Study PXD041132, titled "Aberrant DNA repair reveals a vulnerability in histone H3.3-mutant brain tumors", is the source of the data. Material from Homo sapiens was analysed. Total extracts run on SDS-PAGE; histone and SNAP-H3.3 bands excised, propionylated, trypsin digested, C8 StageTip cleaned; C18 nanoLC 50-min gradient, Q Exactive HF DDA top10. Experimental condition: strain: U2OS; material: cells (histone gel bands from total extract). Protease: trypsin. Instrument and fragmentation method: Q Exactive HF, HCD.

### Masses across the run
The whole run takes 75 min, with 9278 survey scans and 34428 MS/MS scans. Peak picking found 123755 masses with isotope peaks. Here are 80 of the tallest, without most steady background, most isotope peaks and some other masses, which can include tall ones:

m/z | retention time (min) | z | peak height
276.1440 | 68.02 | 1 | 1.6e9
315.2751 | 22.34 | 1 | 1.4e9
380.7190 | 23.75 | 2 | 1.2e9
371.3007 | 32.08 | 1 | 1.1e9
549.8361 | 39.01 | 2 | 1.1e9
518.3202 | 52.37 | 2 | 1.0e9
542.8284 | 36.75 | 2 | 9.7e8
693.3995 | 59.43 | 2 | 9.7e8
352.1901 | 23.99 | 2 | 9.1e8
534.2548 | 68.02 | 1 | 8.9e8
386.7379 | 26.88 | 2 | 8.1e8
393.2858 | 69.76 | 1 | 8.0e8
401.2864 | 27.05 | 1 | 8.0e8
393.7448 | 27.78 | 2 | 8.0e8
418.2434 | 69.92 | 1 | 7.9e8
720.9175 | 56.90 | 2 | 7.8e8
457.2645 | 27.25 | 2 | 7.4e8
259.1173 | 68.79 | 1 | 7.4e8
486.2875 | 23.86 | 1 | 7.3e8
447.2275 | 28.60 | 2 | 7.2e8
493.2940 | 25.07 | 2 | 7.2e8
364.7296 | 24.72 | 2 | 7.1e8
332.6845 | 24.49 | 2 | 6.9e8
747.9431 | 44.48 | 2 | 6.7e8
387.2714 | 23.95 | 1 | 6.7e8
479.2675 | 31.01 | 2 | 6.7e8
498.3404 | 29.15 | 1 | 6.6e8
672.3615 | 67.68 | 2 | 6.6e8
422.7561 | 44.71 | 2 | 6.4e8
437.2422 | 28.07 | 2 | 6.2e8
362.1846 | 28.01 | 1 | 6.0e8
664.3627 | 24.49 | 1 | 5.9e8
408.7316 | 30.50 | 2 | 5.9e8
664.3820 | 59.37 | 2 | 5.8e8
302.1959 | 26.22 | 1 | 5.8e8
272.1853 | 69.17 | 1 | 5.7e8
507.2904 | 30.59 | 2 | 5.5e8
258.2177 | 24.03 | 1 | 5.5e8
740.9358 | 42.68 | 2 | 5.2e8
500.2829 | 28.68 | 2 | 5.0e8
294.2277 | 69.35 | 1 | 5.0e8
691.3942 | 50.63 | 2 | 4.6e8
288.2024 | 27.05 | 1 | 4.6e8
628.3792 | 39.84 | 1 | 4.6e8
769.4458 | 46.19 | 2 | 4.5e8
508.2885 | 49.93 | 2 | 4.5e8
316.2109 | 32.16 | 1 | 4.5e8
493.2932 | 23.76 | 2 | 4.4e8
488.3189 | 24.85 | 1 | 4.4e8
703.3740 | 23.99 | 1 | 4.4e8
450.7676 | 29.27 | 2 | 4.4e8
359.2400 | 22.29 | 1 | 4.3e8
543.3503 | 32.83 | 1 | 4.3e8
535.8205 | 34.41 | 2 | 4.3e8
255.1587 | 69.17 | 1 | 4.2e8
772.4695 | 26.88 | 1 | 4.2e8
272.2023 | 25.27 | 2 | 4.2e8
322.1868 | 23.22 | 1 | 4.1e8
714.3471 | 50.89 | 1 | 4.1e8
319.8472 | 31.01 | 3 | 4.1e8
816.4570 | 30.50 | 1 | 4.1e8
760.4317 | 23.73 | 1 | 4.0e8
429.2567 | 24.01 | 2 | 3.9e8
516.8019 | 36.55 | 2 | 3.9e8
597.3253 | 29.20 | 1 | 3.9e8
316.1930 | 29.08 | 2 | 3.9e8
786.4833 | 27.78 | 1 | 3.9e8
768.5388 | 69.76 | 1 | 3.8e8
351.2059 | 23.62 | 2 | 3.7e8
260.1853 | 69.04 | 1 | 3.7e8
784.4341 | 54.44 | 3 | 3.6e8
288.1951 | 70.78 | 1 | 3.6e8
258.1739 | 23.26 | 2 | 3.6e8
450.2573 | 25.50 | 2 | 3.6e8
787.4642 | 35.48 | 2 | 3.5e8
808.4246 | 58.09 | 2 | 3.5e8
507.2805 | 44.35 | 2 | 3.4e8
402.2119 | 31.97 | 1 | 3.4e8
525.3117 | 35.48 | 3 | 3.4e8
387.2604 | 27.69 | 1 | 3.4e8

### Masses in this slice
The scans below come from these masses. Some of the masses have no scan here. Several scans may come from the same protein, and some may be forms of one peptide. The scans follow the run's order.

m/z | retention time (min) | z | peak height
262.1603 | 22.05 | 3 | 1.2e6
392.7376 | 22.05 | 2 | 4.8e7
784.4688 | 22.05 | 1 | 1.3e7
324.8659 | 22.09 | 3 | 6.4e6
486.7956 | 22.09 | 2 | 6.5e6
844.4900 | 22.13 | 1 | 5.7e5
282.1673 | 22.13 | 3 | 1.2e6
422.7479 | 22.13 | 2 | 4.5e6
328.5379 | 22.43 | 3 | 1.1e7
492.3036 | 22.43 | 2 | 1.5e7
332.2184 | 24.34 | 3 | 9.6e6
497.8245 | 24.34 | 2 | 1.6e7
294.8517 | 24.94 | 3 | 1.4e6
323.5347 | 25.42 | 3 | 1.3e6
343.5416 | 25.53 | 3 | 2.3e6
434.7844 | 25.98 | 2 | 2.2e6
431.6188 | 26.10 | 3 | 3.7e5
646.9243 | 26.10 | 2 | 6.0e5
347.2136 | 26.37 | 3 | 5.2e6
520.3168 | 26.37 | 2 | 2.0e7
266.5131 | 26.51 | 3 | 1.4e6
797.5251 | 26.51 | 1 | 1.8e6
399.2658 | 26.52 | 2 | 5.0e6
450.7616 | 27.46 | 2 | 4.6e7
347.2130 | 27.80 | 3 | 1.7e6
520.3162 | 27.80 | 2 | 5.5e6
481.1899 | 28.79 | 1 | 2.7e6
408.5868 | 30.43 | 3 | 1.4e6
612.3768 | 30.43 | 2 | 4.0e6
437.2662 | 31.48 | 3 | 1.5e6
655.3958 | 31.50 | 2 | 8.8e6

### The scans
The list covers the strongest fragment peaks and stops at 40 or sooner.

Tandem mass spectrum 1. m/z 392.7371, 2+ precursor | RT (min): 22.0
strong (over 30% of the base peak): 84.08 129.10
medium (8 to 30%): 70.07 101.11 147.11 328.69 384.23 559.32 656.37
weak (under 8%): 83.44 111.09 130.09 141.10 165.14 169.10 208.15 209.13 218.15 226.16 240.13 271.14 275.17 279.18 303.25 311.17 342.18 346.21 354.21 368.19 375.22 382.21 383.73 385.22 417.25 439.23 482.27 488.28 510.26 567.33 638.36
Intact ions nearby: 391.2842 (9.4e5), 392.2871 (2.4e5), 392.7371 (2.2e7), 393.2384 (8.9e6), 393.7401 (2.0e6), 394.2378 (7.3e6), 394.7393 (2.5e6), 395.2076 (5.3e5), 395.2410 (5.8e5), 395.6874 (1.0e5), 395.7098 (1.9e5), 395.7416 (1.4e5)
Possible peptides:
* KPAAAAGAK | 99%
Fragment annotation:
K-NH3 immonium 84.08
y1-H2O 129.10
y8^2+ 328.69
y8 656.37
precursor-NH3^2+ 384.23
y7 559.32
P immonium 70.07
y1 147.11
a1 101.11
y6 488.28
precursor-H2O^2+ 383.73
y4 346.21
y3 275.17
y1-NH3 130.09
internal PAAAA 382.21
b8-NH3^2+ 311.17
y5 417.25
internal PAA 240.13
internal PA-CO 141.10
b2 226.16
internal PA 169.10
internal PAAAAG 439.23
b8 638.36
y2 218.15
internal AAAG 271.14
y5^2+ 209.13
b2-H2O 208.15
b3-H2O 279.18
b7 567.33

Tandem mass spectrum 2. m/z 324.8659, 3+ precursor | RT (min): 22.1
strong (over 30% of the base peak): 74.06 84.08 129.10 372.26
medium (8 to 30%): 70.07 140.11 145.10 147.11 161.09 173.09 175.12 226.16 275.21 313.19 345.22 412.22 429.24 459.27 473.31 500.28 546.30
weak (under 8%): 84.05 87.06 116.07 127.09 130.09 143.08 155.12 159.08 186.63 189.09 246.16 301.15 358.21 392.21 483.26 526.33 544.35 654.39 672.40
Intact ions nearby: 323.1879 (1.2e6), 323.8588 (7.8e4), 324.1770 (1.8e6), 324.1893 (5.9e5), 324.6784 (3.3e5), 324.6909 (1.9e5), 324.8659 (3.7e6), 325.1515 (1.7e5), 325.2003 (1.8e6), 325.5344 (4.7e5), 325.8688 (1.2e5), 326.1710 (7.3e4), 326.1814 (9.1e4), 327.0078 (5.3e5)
Possible peptides:
* KATGAATPKK | 99%
Fragment annotation:
K-NH3 immonium 84.08
y1^2+ 74.06
y1-H2O 129.10
y3 372.26
internal PK 226.16
b5 429.24
b6 500.28
internal AT-CO 145.10
y1 147.11
y4 473.31
b5-NH3 412.22
P immonium 70.07
y2 275.21
internal AT 173.09
b4 358.21
y3^2+ 186.63
y7-H2O 654.39
y7 672.40
internal ATGA 301.15
y1-NH3 130.09
b6-NH3 483.26
y5-H2O 526.33
y5 544.35
internal AA 143.08
internal TG 159.08

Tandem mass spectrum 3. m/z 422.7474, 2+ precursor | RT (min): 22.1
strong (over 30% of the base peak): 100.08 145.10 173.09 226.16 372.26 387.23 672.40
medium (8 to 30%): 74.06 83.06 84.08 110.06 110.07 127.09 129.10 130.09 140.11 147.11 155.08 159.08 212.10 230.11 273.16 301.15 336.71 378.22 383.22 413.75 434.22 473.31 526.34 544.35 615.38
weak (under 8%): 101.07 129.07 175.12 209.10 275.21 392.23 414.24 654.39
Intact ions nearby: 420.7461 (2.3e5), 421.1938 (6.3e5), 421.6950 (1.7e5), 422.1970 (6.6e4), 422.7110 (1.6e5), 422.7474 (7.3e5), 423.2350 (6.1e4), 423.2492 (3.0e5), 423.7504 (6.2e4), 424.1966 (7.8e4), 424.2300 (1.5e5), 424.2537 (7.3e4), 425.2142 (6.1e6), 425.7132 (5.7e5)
Compared with scan 2, the neutral mass is about 128.10 Da lighter. Recurring here: scan 2's y1, y2, y3, y4, y5 and y7. Shifted by that mass: that scan's b4 to 230.11 (b3 here), b5 to 301.15 (b4 here).
Possible peptides:
* ATGAATPKK | 99%
Fragment annotation:
a2 145.10
y7 672.40
b2 173.09
y3 372.26
internal PK 226.16
y8^2+ 387.23
b3-H2O 212.10
y5 544.35
y1 147.11
y4 473.31
T immonium 74.06
y1-H2O 129.10
K-NH3 immonium 84.08
y6 615.38
y7^2+ 336.71
b2-H2O 155.08
internal TG 159.08
b3 230.11
b4 301.15
y8-H2O^2+ 378.22
y5-H2O 526.34
y1-NH3 130.09
a4 273.16
y7-H2O 654.39
internal GA-CO 101.07
internal GA 129.07
y2 275.21

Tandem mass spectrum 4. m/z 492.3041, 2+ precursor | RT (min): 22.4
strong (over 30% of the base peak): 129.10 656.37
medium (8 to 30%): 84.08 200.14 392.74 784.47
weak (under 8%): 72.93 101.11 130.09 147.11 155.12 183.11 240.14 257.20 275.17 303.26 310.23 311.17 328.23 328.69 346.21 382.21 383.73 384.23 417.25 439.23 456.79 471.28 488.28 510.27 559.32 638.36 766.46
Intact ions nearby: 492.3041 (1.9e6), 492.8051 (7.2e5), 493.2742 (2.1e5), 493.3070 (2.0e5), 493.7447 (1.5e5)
Against scan 1, the neutral mass is about 199.13 Da heavier. The peaks in common include scan 1's y1, y3, y4, y5, y6, y7, y8 and y8^2+. Shifted by that mass: that scan's b7 to 766.46 (b9 here).
Possible peptides:
* AKKPAAAAGAK | 99%
Fragment annotation:
y1-H2O 129.10
y8 656.37
b2 200.14
y9^2+ 392.74
y9 784.47
K-NH3 immonium 84.08
b3 328.23
internal KK 257.20
y9-NH3^2+ 384.23
y4 346.21
y7 559.32
y3 275.17
y1 147.11
b2-NH3 183.11
y6 488.28
y8^2+ 328.69
y5 417.25
internal PAAAA 382.21
internal PAAAAG 439.23
internal PAAA 311.17
y10^2+ 456.79
b3-H2O 310.23
y1-NH3 130.09
internal PAA 240.14
K immonium 101.11
b9 766.46
b9^2+ 383.73

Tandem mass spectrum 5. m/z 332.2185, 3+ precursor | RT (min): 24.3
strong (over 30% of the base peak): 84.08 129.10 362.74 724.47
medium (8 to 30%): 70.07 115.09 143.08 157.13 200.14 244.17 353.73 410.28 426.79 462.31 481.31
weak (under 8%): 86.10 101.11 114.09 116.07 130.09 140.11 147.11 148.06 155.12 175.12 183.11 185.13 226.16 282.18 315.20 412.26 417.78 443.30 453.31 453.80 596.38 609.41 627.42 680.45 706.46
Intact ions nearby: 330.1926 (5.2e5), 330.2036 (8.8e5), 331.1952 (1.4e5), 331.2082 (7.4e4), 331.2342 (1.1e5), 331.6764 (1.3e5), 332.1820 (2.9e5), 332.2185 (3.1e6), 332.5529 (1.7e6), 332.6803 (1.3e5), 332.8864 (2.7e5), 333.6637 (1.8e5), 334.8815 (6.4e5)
Possible peptides:
* AAKPK(+56.03)KAPK | 85%
Fragment annotation:
y1-H2O 129.10
y6 724.47
K-NH3 immonium 84.08
y6^2+ 362.74
a2 115.09
y8^2+ 462.31
y7^2+ 426.79
internal AKPK(+56.03) 481.31
internal AK 200.14
y2 244.17
P immonium 70.07
internal KPK(+56.03) 410.28
b2 143.08
internal PK(+56.03) 282.18
y1 147.11
y3 315.20
y2-H2O 226.16
y4 443.30
y5 627.42
y1-NH3 130.09
b6 680.45
K immonium 101.11
y8-NH3^2+ 453.80

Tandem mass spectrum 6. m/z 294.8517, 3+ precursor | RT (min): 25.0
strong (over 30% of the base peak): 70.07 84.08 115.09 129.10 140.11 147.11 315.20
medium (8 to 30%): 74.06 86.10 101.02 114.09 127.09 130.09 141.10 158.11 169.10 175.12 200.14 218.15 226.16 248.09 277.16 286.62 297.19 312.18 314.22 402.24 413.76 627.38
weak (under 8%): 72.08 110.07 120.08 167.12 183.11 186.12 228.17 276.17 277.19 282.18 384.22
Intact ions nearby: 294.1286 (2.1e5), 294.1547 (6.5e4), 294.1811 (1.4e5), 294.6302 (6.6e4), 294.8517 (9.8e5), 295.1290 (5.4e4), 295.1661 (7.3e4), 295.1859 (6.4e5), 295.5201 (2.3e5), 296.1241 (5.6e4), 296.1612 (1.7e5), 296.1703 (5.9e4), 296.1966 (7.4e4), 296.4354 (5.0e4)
Possible peptides:
* K(+56.03)APKSPAK | 55%
* KAPK(+56.03)SPAK | 30%
The fragments leave the site open.
Fragment annotation (top candidate):
K-NH3 immonium 84.08
y1-H2O 129.10
P immonium 70.07
y3 315.20
y1 147.11
y4 402.24
y2 218.15
y3^2+ 158.11
y2-H2O 200.14
y1-NH3 130.09
y6 627.38
y1^2+ 74.06
y3-H2O 297.19
a2 228.17
y4-H2O 384.22

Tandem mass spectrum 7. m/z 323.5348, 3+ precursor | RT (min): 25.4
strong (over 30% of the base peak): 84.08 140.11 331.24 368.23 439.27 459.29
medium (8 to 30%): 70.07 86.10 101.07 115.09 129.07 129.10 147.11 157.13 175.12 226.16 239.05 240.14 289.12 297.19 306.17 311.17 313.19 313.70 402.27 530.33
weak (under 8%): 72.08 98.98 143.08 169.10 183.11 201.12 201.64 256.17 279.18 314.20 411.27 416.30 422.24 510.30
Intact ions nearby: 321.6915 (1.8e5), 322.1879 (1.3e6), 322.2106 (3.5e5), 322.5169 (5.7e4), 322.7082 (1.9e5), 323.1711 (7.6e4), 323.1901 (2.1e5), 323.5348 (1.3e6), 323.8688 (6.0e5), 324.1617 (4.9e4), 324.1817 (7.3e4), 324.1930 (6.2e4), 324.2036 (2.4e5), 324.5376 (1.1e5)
Against scan 1, this peptide measures about 184.12 Da heavier. Shared peaks include scan 1's b2 and y1. Moved by the same mass: scan 1's y2 to 402.27 (y3 here), y3 to 459.29 (y4 here), y4 to 530.33 (y5 here).
Possible peptides:
* KPAAAAGAK(+56.03)K | 75%
* KPAAAAGAKK(+56.03) | 10%
The fragments leave the site open.
Fragment annotation (top candidate):
b5 439.27
y4 459.29
K-NH3 immonium 84.08
b4 368.23
y2 331.24
internal GAK(+56.03) 313.19
b8-NH3^2+ 311.17
internal PAA 240.14
y1-H2O 129.10
y5 530.33
y3 402.27
b3 297.19
P immonium 70.07
internal AA-CO 115.09
internal AG 129.07
internal AG-CO 101.07
y1 147.11
b2 226.16
internal AA 143.08
internal PA 169.10
internal AK(+56.03) 256.17
b3-H2O 279.18
a5 411.27
b6 510.30
b5-NH3 422.24
y3^2+ 201.64

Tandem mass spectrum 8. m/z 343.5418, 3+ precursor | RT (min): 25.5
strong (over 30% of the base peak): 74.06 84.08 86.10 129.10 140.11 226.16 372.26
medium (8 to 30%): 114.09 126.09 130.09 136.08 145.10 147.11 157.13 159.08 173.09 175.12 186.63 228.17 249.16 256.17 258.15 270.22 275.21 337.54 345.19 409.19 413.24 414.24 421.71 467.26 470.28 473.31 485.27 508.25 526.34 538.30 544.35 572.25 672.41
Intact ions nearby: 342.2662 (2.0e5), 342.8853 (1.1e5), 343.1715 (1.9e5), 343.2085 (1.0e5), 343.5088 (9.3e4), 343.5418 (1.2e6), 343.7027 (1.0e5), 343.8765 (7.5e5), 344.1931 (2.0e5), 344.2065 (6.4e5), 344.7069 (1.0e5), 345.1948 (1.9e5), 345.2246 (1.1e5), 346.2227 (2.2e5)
Against scan 2, this peptide measures about 56.03 Da heavier. The peaks in common include scan 2's y1, y1^2+, y2, y3, y3^2+, y4, y5 and y7. Moved by the same mass: that scan's b4 to 414.24, b5 to 485.27.
Possible peptides:
* K(+56.03)ATGAATPKK | 55%
* (+56.03)-KATGAATPKK | 30%
The fragments leave the site open.
Fragment annotation (top candidate):
K-NH3 immonium 84.08
y1^2+ 74.06
y1-H2O 129.10
y3 372.26
a2 228.17
a1 157.13
b5 485.27
y1 147.11
y4 473.31
b4 414.24
y7 672.41
b2 256.17
y3^2+ 186.63
y2 275.21
y5 544.35
precursor-H2O^3+ 337.54
b6-H2O 538.30
y5-H2O 526.34
b5-H2O 467.26
y1-NH3 130.09

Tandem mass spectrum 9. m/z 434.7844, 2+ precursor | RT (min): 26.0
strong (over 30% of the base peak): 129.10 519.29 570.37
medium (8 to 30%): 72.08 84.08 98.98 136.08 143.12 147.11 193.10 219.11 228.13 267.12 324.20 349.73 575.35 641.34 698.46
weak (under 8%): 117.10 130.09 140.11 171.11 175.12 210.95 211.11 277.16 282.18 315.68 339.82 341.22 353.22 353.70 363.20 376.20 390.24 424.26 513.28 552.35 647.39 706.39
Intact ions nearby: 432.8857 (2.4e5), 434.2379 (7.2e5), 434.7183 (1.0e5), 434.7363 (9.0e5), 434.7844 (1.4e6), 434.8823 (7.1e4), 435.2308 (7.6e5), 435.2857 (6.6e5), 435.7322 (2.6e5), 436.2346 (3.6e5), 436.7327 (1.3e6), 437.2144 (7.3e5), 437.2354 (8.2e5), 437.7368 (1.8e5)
Possible peptides:
* AVKPK(+56.03)AAK | 35%
Fragment annotation:
y1-H2O 129.10
y5 570.37
a2 143.12
K-NH3 immonium 84.08
V immonium 72.08
y6^2+ 349.73
y6 698.46
y1 147.11
b2 171.11
b7-NH3^2+ 353.22
y1-NH3 130.09
b3-NH3 282.18
internal PK(+56.03)AA 424.26
y6-NH3^2+ 341.22

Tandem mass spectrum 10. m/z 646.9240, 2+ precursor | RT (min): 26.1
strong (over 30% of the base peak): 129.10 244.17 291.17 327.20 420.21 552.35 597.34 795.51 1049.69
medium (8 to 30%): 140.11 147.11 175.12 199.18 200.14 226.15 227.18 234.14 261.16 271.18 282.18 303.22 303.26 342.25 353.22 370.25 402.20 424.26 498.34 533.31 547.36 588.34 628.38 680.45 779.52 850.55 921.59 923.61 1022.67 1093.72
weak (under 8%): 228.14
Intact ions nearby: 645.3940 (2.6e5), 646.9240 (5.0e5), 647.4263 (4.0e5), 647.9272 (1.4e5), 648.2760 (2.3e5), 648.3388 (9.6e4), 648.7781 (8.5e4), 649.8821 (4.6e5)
Possible peptides:
* AKAVKPK(+56.03)AAKPK | 85%
Fragment annotation:
y1-H2O 129.10
y2 244.17
y7 795.51
internal K(+56.03)AA 327.20
b10 1049.69
internal PK(+56.03)AAK 552.35
y8 923.61
b2 200.14
y2-H2O 226.15
b8 850.55
b4 370.25
y10^2+ 547.36
b3 271.18
internal PK(+56.03)AA 424.26
b4-NH3 353.22
b9 921.59
y1 147.11
y9 1022.67
b7 779.52
y10 1093.72
internal PK(+56.03) 282.18
b5 498.34
a4 342.25

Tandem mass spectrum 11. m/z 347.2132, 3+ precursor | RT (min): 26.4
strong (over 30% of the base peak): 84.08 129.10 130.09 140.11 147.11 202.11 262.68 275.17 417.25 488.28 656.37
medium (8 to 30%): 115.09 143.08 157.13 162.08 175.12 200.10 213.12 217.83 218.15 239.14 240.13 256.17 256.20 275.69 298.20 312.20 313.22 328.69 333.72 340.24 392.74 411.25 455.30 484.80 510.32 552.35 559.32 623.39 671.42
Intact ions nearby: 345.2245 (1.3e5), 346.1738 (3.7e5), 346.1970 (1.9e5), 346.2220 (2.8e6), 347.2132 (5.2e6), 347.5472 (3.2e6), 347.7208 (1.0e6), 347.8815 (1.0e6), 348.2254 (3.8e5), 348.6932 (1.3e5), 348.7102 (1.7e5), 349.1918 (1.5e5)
Against scan 4, this peptide measures about 56.02 Da heavier. The peaks in common include scan 4's y1, y3, y5, y6, y7, y8, y8^2+ and y9^2+. Moved by the same mass, divided by the ion's charge: scan 4's b2 to 256.17, y10^2+ to 484.80.
Possible peptides:
* AK(+56.03)KPAAAAGAK | 90%
Fragment annotation:
K-NH3 immonium 84.08
y1-H2O 129.10
y8 656.37
y5 417.25
y3 275.17
y1 147.11
y6 488.28
y1-NH3 130.09
b2 256.17
y2 218.15
y7 559.32
y9^2+ 392.74
b6 623.39
y10^2+ 484.80
internal AAG 200.10
b5 552.35
internal PAA 240.13
b6^2+ 312.20
b2-NH3 239.14
y8^2+ 328.69

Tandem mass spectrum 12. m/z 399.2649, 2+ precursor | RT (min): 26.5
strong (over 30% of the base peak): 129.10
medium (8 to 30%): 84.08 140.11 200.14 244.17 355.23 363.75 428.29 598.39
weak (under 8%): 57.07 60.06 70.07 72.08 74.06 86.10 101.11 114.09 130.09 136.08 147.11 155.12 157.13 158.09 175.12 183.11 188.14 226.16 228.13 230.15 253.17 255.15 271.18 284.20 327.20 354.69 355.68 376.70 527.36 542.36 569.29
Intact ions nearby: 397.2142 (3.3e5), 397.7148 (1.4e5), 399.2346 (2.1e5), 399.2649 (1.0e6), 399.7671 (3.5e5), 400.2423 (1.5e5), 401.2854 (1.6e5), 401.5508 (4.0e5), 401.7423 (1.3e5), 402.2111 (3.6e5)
Against scan 10, this peptide measures about 495.32 Da lighter. The peaks in common include scan 10's b2, b3, y1 and y2. Moved by the same mass: that scan's y8 to 428.29 (y3 here), y9 to 527.36 (y4 here), y10 to 598.39 (y5 here).
Possible peptides:
* AKAVK(+56.03)PK | 90%
Fragment annotation:
y1-H2O 129.10
y5 598.39
y2 244.17
K-NH3 immonium 84.08
y6-NH3^2+ 355.23
b2 200.14
y6^2+ 363.75
y3 428.29
y4 527.36
b2-NH3 183.11
P immonium 70.07
y2-H2O 226.16
y1 147.11
b3 271.18
b3-H2O 253.17
y1-NH3 130.09
V immonium 72.08
K immonium 101.11

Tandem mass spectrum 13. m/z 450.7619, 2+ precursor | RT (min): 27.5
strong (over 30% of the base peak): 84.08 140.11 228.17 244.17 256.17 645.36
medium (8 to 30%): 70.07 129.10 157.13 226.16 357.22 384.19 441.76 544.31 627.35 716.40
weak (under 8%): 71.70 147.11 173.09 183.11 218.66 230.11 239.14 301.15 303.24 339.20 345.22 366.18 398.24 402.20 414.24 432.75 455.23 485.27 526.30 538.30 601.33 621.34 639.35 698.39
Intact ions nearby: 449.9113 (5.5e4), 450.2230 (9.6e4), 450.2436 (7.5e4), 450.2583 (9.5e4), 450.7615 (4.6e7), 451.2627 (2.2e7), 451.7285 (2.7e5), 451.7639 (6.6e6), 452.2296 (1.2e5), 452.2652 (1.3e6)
Possible peptides:
* K(+56.03)ATGAATPK | 80%
* (+56.03)-KATGAATPK | 10%
The fragments leave the site open.
Fragment annotation (top candidate):
a2 228.17
y2 244.17
y7 645.36
K-NH3 immonium 84.08
b2 256.17
a1 157.13
y8 716.40
y6 544.31
precursor-H2O^2+ 441.76
y7-H2O 627.35
b3 357.22
y2-H2O 226.16
P immonium 70.07
y1-H2O 129.10
y3 345.22
y8-H2O 698.39
y1 147.11
internal ATGA 301.15
b7-H2O 639.35
b6-H2O 538.30
b2-NH3 239.14
y4-H2O 398.24
b5 485.27
y6-H2O 526.30
b3-H2O 339.20
internal ATG 230.11
b4 414.24
internal AT 173.09

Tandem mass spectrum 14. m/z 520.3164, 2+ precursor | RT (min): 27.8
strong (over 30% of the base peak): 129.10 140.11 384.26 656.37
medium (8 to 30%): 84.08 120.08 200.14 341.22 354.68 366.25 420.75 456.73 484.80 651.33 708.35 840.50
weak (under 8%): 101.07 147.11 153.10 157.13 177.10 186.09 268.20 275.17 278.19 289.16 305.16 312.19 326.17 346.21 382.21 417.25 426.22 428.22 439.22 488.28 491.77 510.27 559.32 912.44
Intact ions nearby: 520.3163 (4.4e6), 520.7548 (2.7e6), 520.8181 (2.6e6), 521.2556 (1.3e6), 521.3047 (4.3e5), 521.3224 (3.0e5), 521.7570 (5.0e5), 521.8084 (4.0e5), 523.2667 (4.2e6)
The same neutral mass as scan 11, at another charge. A modification may sit on another residue here, which would move the fragments between the two sites. Recurring here: scan 11's y1, y3, y5, y6, y7, y8 and y10^2+.
Possible peptides:
* AKK(+56.03)PAAAAGAK | 90%
Fragment annotation:
y8 656.37
y1-H2O 129.10
b3 384.26
y9 840.50
K-NH3 immonium 84.08
b3-H2O 366.25
b2 200.14
y9^2+ 420.75
y10^2+ 484.80
y1 147.11
y6 488.28
y7 559.32
y4 346.21
y3 275.17
internal PAAAA 382.21
y5 417.25

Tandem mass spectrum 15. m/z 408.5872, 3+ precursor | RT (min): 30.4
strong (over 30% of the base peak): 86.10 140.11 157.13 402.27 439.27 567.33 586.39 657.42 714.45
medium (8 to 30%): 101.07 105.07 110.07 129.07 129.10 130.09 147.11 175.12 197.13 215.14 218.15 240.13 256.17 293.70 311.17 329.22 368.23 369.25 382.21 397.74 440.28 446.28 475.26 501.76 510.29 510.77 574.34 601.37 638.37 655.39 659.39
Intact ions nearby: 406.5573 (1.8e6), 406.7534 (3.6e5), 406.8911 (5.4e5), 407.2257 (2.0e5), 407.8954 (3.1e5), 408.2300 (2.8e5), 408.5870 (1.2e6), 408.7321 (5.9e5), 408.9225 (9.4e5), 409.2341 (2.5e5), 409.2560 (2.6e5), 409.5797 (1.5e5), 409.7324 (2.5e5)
Compared with scan 1, the neutral mass is about 439.28 Da heavier. Recurring here: scan 1's b7, b8, y1 and y2. Moved by the same mass: scan 1's y3 to 714.45 (y6 here).
Possible peptides:
* KPAAAAGAK(+56.03)K(+56.03)AK | 90%
Fragment annotation:
b5 439.27
y3 402.27
y4 586.39
b7 567.33
y6 714.45
y1-H2O 129.10
y2 218.15
b8-NH3^2+ 311.17
y4^2+ 293.70
internal AG-CO 101.07
b4 368.23
internal PAAAA 382.21
y1-NH3 130.09
y5^2+ 329.22
internal PAA 240.13
y1 147.11
internal AK(+56.03) 256.17
b2-NH3^2+ 105.07
b8 638.37
internal AG 129.07
internal K(+56.03)K(+56.03) 369.25

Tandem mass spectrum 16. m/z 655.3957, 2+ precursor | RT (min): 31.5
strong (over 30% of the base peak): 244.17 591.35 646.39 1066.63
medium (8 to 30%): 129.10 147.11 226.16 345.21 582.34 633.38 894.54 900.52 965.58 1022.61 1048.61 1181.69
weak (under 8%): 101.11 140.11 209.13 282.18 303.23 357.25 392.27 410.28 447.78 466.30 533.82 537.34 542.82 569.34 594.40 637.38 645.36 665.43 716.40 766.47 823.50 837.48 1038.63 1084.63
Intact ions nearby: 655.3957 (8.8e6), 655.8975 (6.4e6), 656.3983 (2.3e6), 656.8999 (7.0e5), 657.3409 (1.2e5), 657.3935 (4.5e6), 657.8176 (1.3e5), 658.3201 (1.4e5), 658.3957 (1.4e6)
Possible peptides:
* KPK(+56.03)K(+56.03)ATGAATPK | 90%
Fragment annotation:
y2 244.17
b10 1066.63
precursor-H2O^2+ 646.39
y11^2+ 591.35
b2 226.16
y1-H2O 129.10
b9 965.58
b10-H2O 1048.61
y1 147.11
y3 345.21
y11 1181.69
b11^2+ 582.34
b8 894.54
y9 900.52
y8 716.40
y10 1084.63
b3 410.28
b3-H2O 392.27
y7 645.36
internal PK(+56.03)K(+56.03) 466.30
a10 1038.63
b4 594.40
b7 823.50
b5 665.43
b2-NH3 209.13
b8^2+ 447.78
b10^2+ 533.82
internal PK(+56.03) 282.18
y10^2+ 542.82
a1 101.11
internal PK(+56.03)K(+56.03)A 537.34

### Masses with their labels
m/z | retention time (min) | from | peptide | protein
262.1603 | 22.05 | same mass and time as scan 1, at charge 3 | KPAAAAGAK | H1-4
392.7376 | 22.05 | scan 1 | KPAAAAGAK | H1-4
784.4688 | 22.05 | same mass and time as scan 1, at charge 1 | KPAAAAGAK | H1-4
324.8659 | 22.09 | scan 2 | KATGAATPKK | H1-4
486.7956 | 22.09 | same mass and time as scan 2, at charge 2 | KATGAATPKK | H1-4
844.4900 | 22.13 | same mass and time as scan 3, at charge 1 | ATGAATPKK | H1-4
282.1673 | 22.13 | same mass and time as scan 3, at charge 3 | ATGAATPKK | H1-4
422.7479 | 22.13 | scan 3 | ATGAATPKK | H1-4
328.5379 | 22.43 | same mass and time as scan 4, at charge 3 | AKKPAAAAGAK | H1-4
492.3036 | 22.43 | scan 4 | AKKPAAAAGAK | H1-4
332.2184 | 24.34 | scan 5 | AAKPK(+56.03)KAPK | H1-4
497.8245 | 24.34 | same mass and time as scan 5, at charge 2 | AAKPK(+56.03)KAPK | H1-4
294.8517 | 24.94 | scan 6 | K(+56.03)APKSPAK (site uncertain) | H1-4
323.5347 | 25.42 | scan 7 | KPAAAAGAK(+56.03)K (site uncertain) | H1-4
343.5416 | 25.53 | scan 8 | K(+56.03)ATGAATPKK (site uncertain) | H1-4
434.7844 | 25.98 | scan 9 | AVKPK(+56.03)AAK (only a guess) | H1-4 (or a close relative), if the peptide is right
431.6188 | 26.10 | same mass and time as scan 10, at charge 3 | AKAVKPK(+56.03)AAKPK | H1-4 (or a close relative)
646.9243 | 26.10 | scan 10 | AKAVKPK(+56.03)AAKPK | H1-4 (or a close relative)
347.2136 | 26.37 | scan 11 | AK(+56.03)KPAAAAGAK | H1-4
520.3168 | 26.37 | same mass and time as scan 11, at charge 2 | AK(+56.03)KPAAAAGAK | H1-4
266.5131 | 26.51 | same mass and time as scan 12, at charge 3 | AKAVK(+56.03)PK | H1-4 (or a close relative)
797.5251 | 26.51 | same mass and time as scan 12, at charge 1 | AKAVK(+56.03)PK | H1-4 (or a close relative)
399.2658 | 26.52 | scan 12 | AKAVK(+56.03)PK | H1-4 (or a close relative)
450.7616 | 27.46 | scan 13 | K(+56.03)ATGAATPK (site uncertain) | H1-4
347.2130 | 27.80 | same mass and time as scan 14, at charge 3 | AKK(+56.03)PAAAAGAK | H1-4
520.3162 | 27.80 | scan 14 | AKK(+56.03)PAAAAGAK | H1-4
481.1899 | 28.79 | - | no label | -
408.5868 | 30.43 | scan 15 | KPAAAAGAK(+56.03)K(+56.03)AK | H1-4
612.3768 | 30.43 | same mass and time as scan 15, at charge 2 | KPAAAAGAK(+56.03)K(+56.03)AK | H1-4
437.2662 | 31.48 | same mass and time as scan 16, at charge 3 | KPK(+56.03)K(+56.03)ATGAATPK | H1-4
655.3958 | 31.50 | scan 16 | KPK(+56.03)K(+56.03)ATGAATPK | H1-4

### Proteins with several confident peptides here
- Scans 1, 2, 3, 4, 5, 6, 7, 8, 10, 11, 12, 13, 14, 15 and 16: 12 peptides of Histone H1.4 (H1-4, P10412). These scans cover residues 137-149, 158-171 and 178-202 of its 219 residues. 2 of the peptides could also come from a close relative. Scan 9 may belong here too.